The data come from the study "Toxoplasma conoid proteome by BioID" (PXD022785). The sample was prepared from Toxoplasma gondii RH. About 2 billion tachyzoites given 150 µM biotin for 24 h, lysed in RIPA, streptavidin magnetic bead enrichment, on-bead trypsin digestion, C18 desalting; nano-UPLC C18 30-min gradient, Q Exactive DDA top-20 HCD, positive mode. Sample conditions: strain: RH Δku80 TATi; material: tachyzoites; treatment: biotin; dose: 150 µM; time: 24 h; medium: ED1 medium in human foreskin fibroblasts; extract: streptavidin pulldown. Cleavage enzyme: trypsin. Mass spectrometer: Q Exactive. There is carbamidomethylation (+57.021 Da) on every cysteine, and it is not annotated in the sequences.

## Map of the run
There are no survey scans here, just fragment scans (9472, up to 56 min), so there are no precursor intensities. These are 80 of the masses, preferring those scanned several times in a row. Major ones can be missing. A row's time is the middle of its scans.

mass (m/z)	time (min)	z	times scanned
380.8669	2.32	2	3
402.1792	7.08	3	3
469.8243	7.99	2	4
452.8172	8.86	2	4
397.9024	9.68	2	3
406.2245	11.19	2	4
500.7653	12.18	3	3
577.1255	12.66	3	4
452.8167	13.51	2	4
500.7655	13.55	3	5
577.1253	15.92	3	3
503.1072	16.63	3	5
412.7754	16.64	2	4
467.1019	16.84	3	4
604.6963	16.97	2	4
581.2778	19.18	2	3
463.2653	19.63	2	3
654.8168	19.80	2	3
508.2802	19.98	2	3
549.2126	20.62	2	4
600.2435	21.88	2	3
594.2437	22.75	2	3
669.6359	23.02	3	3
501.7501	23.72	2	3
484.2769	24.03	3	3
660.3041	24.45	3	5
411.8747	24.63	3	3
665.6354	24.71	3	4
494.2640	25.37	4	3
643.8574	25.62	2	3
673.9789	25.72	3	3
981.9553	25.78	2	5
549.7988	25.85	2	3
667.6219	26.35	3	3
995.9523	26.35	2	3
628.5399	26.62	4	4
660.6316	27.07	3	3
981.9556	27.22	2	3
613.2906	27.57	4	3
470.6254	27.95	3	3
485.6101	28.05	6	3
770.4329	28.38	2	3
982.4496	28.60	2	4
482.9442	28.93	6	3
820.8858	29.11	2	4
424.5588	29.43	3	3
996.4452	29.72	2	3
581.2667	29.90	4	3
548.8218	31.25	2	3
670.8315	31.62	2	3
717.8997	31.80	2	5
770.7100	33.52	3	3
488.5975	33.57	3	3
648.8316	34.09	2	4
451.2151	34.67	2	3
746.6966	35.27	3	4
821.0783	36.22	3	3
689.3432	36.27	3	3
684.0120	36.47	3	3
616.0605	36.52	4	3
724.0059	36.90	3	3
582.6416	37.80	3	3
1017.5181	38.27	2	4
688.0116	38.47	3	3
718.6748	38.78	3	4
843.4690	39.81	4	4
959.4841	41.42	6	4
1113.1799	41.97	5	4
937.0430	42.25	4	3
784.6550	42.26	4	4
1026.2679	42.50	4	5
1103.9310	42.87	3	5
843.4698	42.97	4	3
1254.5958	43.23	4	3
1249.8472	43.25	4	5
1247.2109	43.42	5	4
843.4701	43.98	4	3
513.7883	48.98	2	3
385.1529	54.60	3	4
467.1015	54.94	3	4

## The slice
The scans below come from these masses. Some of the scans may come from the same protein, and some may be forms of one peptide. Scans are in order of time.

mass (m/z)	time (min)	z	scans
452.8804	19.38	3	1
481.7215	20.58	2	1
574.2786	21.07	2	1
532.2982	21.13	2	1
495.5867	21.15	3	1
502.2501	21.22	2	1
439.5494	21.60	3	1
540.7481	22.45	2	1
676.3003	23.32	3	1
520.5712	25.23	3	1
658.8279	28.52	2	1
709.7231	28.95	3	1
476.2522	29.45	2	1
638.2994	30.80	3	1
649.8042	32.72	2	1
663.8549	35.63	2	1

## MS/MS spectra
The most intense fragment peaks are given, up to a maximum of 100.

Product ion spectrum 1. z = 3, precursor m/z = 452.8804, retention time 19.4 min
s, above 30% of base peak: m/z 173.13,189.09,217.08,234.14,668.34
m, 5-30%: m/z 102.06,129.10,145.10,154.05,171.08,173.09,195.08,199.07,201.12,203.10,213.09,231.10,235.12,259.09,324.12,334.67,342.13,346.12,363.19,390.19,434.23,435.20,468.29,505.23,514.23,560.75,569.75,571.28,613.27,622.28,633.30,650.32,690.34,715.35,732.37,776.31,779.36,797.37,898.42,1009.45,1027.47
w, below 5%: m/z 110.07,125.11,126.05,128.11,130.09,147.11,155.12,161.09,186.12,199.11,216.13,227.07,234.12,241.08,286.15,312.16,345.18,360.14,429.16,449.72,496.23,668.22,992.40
Annotation: 147.11 [y1], 234.14 [y2], 363.19 [y3], 434.23 [y4], 571.28 [y5], 286.15 [y5++], 668.34 [y6], 334.67 [y6++], 797.37 [y7], 898.42 [y8], 449.72 [y8++], 1027.47 [y9], 514.23 [y9++], 622.28 [y11++], 201.12 [b2], 129.10 [y1-H2O], 130.09 [y1-NH3], 216.13 [y2-H2O], 345.18 [y3-H2O], 173.09 [y3-H2O++], 779.36 [y7-H2O], 390.19 [y7-H2O++], 1009.45 [y9-H2O], 505.23 [y9-H2O++], 569.75 [y10-H2O++], 613.27 [y11-H2O++], 312.16 [b3-H2O], 173.13 [a2], 189.09 [internal SE-CO], 199.07 [internal SE-H2O], 203.10 [internal ET-CO], 213.09 [internal ET-H2O], 217.08 [internal SE], 231.10 [internal ET], 235.12 [internal PH], 241.08 [internal EE-H2O], 259.09 [internal EE], 342.13 [internal EET-H2O], 346.12 [internal SEE], 360.14 [internal EET], 435.20 [internal EPHA], 102.06 [E immonium], 110.07 [H immonium]
Rank 1: LSEETEPHAESK (confidence 99%)
From: 26S proteasome non-ATPase regulatory subunit,putative (BN1205_036040, A0A125YZK1)

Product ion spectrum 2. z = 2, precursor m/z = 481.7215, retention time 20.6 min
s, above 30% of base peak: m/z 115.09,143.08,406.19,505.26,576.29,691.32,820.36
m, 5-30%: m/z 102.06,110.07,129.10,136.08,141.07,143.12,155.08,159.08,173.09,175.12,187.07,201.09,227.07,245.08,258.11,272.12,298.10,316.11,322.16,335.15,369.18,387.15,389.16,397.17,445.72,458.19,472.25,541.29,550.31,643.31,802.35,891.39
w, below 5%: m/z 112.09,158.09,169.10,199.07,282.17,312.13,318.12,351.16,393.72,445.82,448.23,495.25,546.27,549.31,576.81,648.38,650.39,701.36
Annotation: 175.12 [y1], 335.15 [y2], 406.19 [y3], 505.26 [y4], 576.29 [y5], 691.32 [y6], 820.36 [y7], 143.08 [b2], 272.12 [b3], 387.15 [b4], 458.19 [b5], 158.09 [y1-NH3], 318.12 [y2-NH3], 389.16 [y3-NH3], 802.35 [y7-H2O], 115.09 [a2], 159.08 [internal DA-CO], 173.09 [internal AE-CO], 187.07 [internal DA], 201.09 [internal AE], 227.07 [internal ED-H2O], 245.08 [internal ED], 298.10 [internal AED-H2O], 316.11 [internal AED], 102.06 [E immonium], 112.09 [R-NH3 immonium]
Rank 1: AAEDAVACR (confidence 99%)
From: RNA recognition motif-containing protein (BN1205_038680, A0A0F7URW8)

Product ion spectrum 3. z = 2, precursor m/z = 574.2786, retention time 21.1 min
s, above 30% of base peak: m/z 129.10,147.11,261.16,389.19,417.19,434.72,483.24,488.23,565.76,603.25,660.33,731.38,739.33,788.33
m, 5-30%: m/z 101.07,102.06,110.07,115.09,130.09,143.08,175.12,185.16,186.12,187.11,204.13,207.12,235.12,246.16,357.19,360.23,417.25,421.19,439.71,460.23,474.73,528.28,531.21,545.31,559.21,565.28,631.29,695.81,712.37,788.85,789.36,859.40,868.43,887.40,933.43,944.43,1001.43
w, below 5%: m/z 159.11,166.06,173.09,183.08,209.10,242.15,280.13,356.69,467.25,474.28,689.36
Annotation: 147.11 [y1], 204.13 [y2], 261.16 [y3], 360.23 [y4], 417.25 [y5], 545.31 [y6], 660.33 [y7], 731.38 [y8], 868.43 [y9], 434.72 [y9++], 483.24 [y10++], 183.08 [b2], 280.13 [b3], 417.19 [b4], 488.23 [b5], 603.25 [b6], 788.33 [b8], 887.40 [b9], 944.43 [b10], 1001.43 [b11], 129.10 [y1-H2O], 130.09 [y1-NH3], 186.12 [y2-H2O], 187.11 [y2-NH3], 528.28 [y6-NH3], 357.19 [y8-H2O++], 474.73 [y10-NH3++], 389.19 [a4], 460.23 [a5], 565.28 [p-H2O++], 565.76 [p-NH3++], 207.12 [internal PH-CO], 209.10 [internal HA], 235.12 [internal PH], 421.19 [internal PHAD], 101.07 [Q immonium], 110.07 [H immonium]
Rank 1: [-17.0265]-QAPHADQGVGGK (confidence 99%)
From: isocitrate dehydrogenase (NADP(+)) (TGVEG_313140, A0A125YST2)

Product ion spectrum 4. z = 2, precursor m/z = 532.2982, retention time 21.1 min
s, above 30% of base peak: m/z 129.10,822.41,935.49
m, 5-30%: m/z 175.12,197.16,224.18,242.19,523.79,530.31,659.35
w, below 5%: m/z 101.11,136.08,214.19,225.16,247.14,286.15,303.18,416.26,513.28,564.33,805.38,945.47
Annotation: 175.12 [y1], 303.18 [y2], 416.26 [y3], 530.31 [y4], 659.35 [y5], 822.41 [y6], 935.49 [y7], 242.19 [b2], 286.15 [y2-NH3], 513.28 [y4-NH3], 805.38 [y6-NH3], 224.18 [b2-H2O], 225.16 [b2-NH3], 101.11 [a1], 214.19 [a2], 523.79 [p-NH3++], 136.08 [Y immonium]
Rank 1: KIYENIQR (confidence 99%)
From: Putative small GTPase Rab2 (BN1205_096060, B9PK50)

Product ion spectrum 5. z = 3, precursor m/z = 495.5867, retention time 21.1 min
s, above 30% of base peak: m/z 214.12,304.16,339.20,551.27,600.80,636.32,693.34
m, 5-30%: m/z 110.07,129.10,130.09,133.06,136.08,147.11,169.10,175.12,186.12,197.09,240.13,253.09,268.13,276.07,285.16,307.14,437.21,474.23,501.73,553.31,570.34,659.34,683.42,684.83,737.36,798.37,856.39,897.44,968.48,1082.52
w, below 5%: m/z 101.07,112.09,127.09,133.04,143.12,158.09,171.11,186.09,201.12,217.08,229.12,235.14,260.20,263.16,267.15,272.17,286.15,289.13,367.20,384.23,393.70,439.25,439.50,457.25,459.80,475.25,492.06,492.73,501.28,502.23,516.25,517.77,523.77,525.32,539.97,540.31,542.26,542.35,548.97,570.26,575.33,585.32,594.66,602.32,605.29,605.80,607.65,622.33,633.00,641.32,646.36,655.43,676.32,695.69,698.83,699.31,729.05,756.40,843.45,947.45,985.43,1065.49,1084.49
Annotation: 175.12 [y1], 304.16 [y2], 516.25 [y4], 393.70 [y6++], 437.21 [y7++], 501.73 [y8++], 551.27 [y9++], 600.80 [y10++], 636.32 [y11++], 693.34 [y12++], 214.12 [b2], 285.16 [b3], 384.23 [b4], 158.09 [y1-NH3], 286.15 [y2-H2O], 856.39 [y7-NH3], 985.43 [y8-NH3], 492.73 [y8-H2O++], 1084.49 [y9-NH3], 542.26 [y9-H2O++], 684.83 [y12-NH3++], 197.09 [b2-NH3], 267.15 [b3-H2O], 268.13 [b3-NH3], 367.20 [b4-NH3], 186.12 [a2], 143.12 [internal AV-CO], 171.11 [internal AV], 186.09 [internal NA], 201.12 [internal VE-CO], 217.08 [internal ES], 229.12 [internal VE], 112.09 [R-NH3 immonium]
Rank 1: VNAVVESNRPDER (confidence 99%)
From: 26S proteasome non-ATPase regulatory subunit,putative (BN1205_036040, A0A125YZK1)

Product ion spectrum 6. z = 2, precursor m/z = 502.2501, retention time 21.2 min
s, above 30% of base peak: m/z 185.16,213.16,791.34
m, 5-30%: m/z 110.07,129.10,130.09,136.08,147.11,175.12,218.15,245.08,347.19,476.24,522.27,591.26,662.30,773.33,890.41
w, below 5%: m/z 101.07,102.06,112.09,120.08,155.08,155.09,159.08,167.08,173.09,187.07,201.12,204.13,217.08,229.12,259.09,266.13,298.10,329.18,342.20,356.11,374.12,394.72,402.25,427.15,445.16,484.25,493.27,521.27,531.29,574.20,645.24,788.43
Annotation: 147.11 [y1], 218.15 [y2], 347.19 [y3], 476.24 [y4], 591.26 [y5], 662.30 [y6], 791.34 [y7], 890.41 [y8], 213.16 [b2], 342.20 [b3], 129.10 [y1-H2O], 130.09 [y1-NH3], 201.12 [y2-NH3], 329.18 [y3-H2O], 773.33 [y7-H2O], 185.16 [a2], 159.08 [internal AD-CO], 187.07 [internal AD], 217.08 [internal DE-CO], 229.12 [internal VE], 245.08 [internal DE], 259.09 [internal EE], 356.11 [internal DEE-H2O], 374.12 [internal DEE], 445.16 [internal EADE], 102.06 [E immonium]
Rank 1: LVEADEEAK (confidence 99%)
From: AP-2 complex subunit alpha-1 (BN1205_020130, A0A125YQF3)

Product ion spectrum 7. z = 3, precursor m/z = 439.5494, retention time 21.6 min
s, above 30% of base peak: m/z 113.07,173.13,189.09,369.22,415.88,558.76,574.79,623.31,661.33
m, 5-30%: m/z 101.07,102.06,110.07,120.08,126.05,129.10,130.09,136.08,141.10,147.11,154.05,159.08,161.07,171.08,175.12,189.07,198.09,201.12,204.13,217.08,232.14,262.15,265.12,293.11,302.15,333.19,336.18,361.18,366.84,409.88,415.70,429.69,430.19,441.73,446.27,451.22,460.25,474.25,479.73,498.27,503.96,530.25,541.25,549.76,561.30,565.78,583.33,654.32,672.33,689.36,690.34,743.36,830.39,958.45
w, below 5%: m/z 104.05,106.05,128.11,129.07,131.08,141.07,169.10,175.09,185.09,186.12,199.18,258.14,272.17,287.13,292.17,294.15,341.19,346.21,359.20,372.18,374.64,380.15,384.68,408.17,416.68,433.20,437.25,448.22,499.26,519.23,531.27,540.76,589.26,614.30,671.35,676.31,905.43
Annotation: 175.12 [y1], 262.15 [y2], 333.19 [y3], 446.27 [y4], 583.33 [y5], 292.17 [y5++], 743.36 [y6], 372.18 [y6++], 830.39 [y7], 415.70 [y7++], 451.22 [y8++], 958.45 [y9], 479.73 [y9++], 530.25 [y10++], 558.76 [y11++], 201.12 [b2], 258.14 [b3], 549.76 [y11-H2O++], 173.13 [a2], 287.13 [internal GTGA], 110.07 [H immonium]
Rank 1: SLGTGASCHLASR (confidence 99%)
From: Abhydrolase domain-containing protein (BN1205_072350, B9QAR9)

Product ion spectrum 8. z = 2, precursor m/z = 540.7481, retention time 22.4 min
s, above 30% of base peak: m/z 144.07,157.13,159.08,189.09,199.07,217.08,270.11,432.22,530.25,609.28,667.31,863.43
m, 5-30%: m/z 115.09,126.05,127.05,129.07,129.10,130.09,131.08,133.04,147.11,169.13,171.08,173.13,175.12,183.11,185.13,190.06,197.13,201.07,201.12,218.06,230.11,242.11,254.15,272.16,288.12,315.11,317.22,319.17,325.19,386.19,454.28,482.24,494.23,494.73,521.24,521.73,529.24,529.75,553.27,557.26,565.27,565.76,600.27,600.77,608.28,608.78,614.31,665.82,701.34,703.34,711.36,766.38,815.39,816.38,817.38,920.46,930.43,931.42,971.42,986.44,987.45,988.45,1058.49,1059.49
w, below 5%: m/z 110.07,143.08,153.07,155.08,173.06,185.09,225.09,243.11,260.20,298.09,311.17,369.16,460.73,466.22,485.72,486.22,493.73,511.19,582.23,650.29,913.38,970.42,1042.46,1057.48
Annotation: 175.12 [y1], 319.17 [y3], 482.24 [y4], 553.27 [y5], 667.31 [y6], 766.38 [y7], 863.43 [y8], 432.22 [y8++], 920.46 [y9], 460.73 [y9++], 218.06 [b2], 315.11 [b3], 650.29 [y6-NH3], 511.19 [b5-NH3], 582.23 [b6-NH3], 133.04 [a1], 190.06 [a2]
Rank 1: CGPVNAYGSR (confidence 99%)
From: Putative small GTPase Rab2 (BN1205_096060, B9PK50)
Another precursor seems to contribute: DTAISAAGNNSCHGIK, 3+, precursor 539.25. Ions: 147.11 [y1], 217.08 [b2], 260.20 [y2], 288.12 [b3], 317.22 [y3], 454.28 [y4], 614.31 [y5], 701.34 [y6], 815.39 [y7], 986.44 [y9], 1057.48 [y10]

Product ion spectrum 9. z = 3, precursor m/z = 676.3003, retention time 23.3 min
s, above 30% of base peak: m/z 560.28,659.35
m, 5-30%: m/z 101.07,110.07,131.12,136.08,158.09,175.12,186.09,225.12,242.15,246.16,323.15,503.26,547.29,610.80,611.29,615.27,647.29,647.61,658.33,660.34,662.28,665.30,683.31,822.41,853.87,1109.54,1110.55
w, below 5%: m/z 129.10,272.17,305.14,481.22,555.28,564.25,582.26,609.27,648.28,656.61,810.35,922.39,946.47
Annotation: -
Rank 1: unassigned

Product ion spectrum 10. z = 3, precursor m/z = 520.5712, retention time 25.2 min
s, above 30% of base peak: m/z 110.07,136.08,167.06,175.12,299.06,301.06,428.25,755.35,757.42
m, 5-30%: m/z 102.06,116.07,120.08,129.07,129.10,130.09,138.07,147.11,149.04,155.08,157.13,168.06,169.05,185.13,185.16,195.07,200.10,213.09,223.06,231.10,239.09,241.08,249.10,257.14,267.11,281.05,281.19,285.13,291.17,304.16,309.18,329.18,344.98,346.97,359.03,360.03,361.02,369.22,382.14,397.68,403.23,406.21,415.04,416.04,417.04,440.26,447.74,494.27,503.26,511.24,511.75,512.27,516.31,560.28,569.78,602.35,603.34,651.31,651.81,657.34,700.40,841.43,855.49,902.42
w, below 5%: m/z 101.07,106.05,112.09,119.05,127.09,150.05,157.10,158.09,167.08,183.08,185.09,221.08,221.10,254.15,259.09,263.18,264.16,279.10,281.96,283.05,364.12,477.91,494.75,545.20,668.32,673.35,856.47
Annotation: 175.12 [y1], 304.16 [y2], 403.23 [y3], 516.31 [y4], 603.34 [y5], 700.40 [y6], 757.42 [y7], 447.74 [y8++], 569.78 [y10++], 651.31 [y11++], 259.09 [b2], 158.09 [y1-NH3], 503.26 [y9-H2O++], 241.08 [b2-H2O], 102.06 [a1], 231.10 [a2], 364.12 [internal DEH-H2O], 382.14 [internal DEH], 545.20 [internal YDEH], 110.07 [H immonium], 112.09 [R-NH3 immonium], 136.08 [Y immonium], 651.81 [y11++ isotope]
Rank 1: EEYDEHGPSIVER (confidence 99%)
From: Actin like protein ALP2a (BN1205_076500, B6KB45)

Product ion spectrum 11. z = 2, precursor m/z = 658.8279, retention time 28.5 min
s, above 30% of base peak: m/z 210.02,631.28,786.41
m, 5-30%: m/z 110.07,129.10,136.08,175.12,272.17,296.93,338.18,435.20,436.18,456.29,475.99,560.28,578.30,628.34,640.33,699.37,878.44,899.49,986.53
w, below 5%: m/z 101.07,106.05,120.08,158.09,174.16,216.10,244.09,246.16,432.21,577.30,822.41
Annotation: 175.12 [y1], 272.17 [y2], 456.29 [y4], 628.34 [y6], 699.37 [y7], 786.41 [y8], 899.49 [y9], 986.53 [y10], 244.09 [b3], 158.09 [y1-NH3], 216.10 [a3]
Rank 1: GDASSLSAGDAIPR (confidence 99%)
From: AP-2 complex subunit alpha-1 (BN1205_020130, A0A125YQF3)

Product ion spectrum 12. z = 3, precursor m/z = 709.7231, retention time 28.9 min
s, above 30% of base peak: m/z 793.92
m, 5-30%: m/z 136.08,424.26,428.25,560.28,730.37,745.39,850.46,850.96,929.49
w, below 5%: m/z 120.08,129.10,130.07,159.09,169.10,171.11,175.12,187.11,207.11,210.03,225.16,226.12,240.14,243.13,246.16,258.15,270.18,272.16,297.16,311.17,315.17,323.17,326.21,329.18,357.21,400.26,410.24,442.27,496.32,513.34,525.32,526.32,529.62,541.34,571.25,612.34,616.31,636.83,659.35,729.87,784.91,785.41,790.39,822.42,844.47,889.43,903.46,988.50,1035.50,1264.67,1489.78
Annotation: 844.47 [y9], 1264.67 [y13], 1489.78 [y15], 745.39 [y15++], 793.92 [y16++], 850.46 [y17++], 929.49 [y19++], 171.11 [b2], 270.18 [b3], 357.21 [b4], 428.25 [b5], 541.34 [b6], 129.10 [y1-H2O], 525.32 [y5-NH3], 784.91 [y16-H2O++], 785.41 [y16-NH3++], 410.24 [b5-H2O], 400.26 [a5], 513.34 [a6], 169.10 [internal PA], 187.11 [internal VS], 226.12 [internal PQ], 240.14 [internal VSA-H2O], 258.15 [internal VSA], 272.16 [internal SAL], 315.17 [internal GVSA], 323.17 [internal PPQ], 136.08 [Y immonium], 850.96 [y17++ isotope]
Rank 1: LGVSALPPQYGTVSTGGARPAK (confidence 90%)
From: Apicoplast triosephosphate translocator APT1 (BN1205_073420, A0A0F7V2H9)

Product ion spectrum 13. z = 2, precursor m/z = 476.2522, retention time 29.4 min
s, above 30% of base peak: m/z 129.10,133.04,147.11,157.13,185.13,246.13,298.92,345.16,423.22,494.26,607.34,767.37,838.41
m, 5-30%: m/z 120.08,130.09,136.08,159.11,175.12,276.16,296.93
Annotation: 147.11 [y1], 276.16 [y2], 423.22 [y3], 494.26 [y4], 607.34 [y5], 767.37 [y6], 838.41 [y7], 185.13 [b2], 345.16 [b3], 129.10 [y1-H2O], 130.09 [y1-NH3], 157.13 [a2], 120.08 [F immonium], 133.04 [C(cam) immonium]
Rank 1: LACIAFEK (confidence 99%)
From: Actin like protein ALP2a (BN1205_076500, B6KB45)

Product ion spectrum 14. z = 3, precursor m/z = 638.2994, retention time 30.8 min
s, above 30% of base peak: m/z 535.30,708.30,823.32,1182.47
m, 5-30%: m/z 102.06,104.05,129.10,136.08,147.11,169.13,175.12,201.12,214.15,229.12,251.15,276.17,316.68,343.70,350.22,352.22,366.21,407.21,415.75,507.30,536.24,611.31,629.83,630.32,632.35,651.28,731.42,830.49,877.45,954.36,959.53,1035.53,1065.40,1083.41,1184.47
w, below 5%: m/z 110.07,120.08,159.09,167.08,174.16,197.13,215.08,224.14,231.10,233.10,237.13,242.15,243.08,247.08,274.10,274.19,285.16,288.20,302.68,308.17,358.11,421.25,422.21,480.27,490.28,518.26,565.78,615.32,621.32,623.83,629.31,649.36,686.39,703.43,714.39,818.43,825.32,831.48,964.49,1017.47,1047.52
Annotation: 175.12 [y1], 276.17 [y2], 407.21 [y3], 651.28 [y5], 708.30 [y6], 823.32 [y7], 954.36 [y8], 1083.41 [y9], 1182.47 [y10], 251.15 [b2], 350.22 [b3], 421.25 [b4], 535.30 [b5], 632.35 [b6], 316.68 [b6++], 731.42 [b7], 366.21 [b7++], 830.49 [b8], 415.75 [b8++], 959.53 [b9], 480.27 [b9++], 1065.40 [y9-H2O], 308.17 [b6-NH3++], 714.39 [b7-NH3], 507.30 [a5], 703.43 [a7], 169.13 [internal PV-CO], 197.13 [internal PV], 201.12 [internal VE-CO], 215.08 [internal MT-H2O], 229.12 [internal VE], 233.10 [internal MT], 237.13 [internal HV], 247.08 [internal MD], 285.16 [internal VAN], 422.21 [internal HVAN], 102.06 [E immonium], 104.05 [M immonium], 110.07 [H immonium]
Rank 1: IHVANPVVEMDGDEMTR (confidence 99%)
From: isocitrate dehydrogenase (NADP(+)) (TGVEG_313140, A0A125YST2)

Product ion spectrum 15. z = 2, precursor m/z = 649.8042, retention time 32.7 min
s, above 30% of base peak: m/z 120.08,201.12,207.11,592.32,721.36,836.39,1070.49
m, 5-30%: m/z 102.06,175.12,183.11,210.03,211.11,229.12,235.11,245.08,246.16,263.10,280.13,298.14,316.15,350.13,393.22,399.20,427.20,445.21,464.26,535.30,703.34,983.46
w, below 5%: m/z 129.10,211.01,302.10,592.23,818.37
Annotation: 175.12 [y1], 246.16 [y2], 393.22 [y3], 464.26 [y4], 535.30 [y5], 592.32 [y6], 721.36 [y7], 836.39 [y8], 983.46 [y9], 1070.49 [y10], 229.12 [b2], 316.15 [b3], 211.11 [b2-H2O], 298.14 [b3-H2O], 445.21 [b4-H2O], 102.06 [a1], 201.12 [a2], 207.11 [internal SF-CO], 235.11 [internal SF], 245.08 [internal DE], 263.10 [internal FD], 302.10 [internal DEG], 350.13 [internal SFD], 120.08 [F immonium]
Rank 1: EVSFDEGAAFAR (confidence 99%)
From: Putative small GTPase Rab2 (BN1205_096060, B9PK50)

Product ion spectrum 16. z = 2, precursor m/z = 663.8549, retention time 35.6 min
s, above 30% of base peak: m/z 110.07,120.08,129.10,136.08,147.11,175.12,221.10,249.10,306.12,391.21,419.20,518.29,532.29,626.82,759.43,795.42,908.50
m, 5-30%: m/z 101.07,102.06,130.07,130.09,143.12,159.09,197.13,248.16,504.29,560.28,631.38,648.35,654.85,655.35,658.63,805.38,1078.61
Annotation: 147.11 [y1], 648.35 [y6], 795.42 [y7], 908.50 [y8], 1078.61 [y10], 249.10 [b2], 306.12 [b3], 419.20 [b4], 532.29 [b5], 129.10 [y1-H2O], 130.09 [y1-NH3], 221.10 [a2], 391.21 [a4], 504.29 [a5], 654.85 [p-H2O++], 655.35 [p-NH3++], 101.07 [Q immonium], 102.06 [E immonium], 110.07 [H immonium], 120.08 [F immonium]
Rank 1: [-17.0265]-QHGLIFLETSAK (confidence 99%)
From: Putative small GTPase Rab2 (BN1205_096060, B9PK50)

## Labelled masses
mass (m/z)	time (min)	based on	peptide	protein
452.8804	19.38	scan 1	LSEETEPHAESK	26S proteasome non-ATPase regulatory subunit,putative (A0A125YZK1)
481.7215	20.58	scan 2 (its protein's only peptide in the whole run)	AAEDAVACR	RNA recognition motif-containing protein (A0A0F7URW8) (rests on one peptide)
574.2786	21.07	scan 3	[-17.0265]-QAPHADQGVGGK	isocitrate dehydrogenase (NADP(+)) (A0A125YST2)
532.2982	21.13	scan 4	KIYENIQR	Putative small GTPase Rab2 (B9PK50)
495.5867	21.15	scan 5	VNAVVESNRPDER	26S proteasome non-ATPase regulatory subunit,putative (A0A125YZK1)
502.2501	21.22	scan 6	LVEADEEAK	AP-2 complex subunit alpha-1 (A0A125YQF3)
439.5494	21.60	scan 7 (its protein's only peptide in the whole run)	SLGTGASCHLASR	Abhydrolase domain-containing protein (B9QAR9) (rests on one peptide)
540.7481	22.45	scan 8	CGPVNAYGSR	Putative small GTPase Rab2 (B9PK50)
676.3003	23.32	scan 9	unassigned	-
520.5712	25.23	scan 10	EEYDEHGPSIVER	Actin like protein ALP2a (B6KB45)
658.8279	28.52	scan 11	GDASSLSAGDAIPR	AP-2 complex subunit alpha-1 (A0A125YQF3)
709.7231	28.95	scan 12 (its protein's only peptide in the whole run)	LGVSALPPQYGTVSTGGARPAK	Apicoplast triosephosphate translocator APT1 (A0A0F7V2H9) (rests on one peptide)
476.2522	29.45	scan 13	LACIAFEK	Actin like protein ALP2a (B6KB45)
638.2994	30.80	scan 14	IHVANPVVEMDGDEMTR	isocitrate dehydrogenase (NADP(+)) (A0A125YST2)
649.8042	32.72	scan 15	EVSFDEGAAFAR	Putative small GTPase Rab2 (B9PK50)
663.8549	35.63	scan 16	[-17.0265]-QHGLIFLETSAK	Putative small GTPase Rab2 (B9PK50)

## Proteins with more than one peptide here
- Scans 1 and 5: 2 peptides of 26S proteasome non-ATPase regulatory subunit,putative (BN1205_036040, A0A125YZK1). These scans cover residues 57-68 and 378-390 of its 417 residues.
- Scans 3 and 14: 2 peptides of isocitrate dehydrogenase (NADP(+)) (TGVEG_313140, A0A125YST2). These scans cover residues 176-192 and 583-594 of its 621 residues.
- Scans 4, 8, 15 and 16: 4 peptides of Putative small GTPase Rab2 (BN1205_096060, B9PK50). These scans cover residues 128-151, 166-173 and 187-196 of its 214 residues.
- Scans 6 and 11: 2 peptides of AP-2 complex subunit alpha-1 (BN1205_020130, A0A125YQF3). These scans cover residues 804-817 and 1130-1138 of its 1672 residues.
- Scans 10 and 13: 2 peptides of Actin like protein ALP2a (BN1205_076500, B6KB45). These scans cover residues 159-166 and 553-565 of its 568 residues.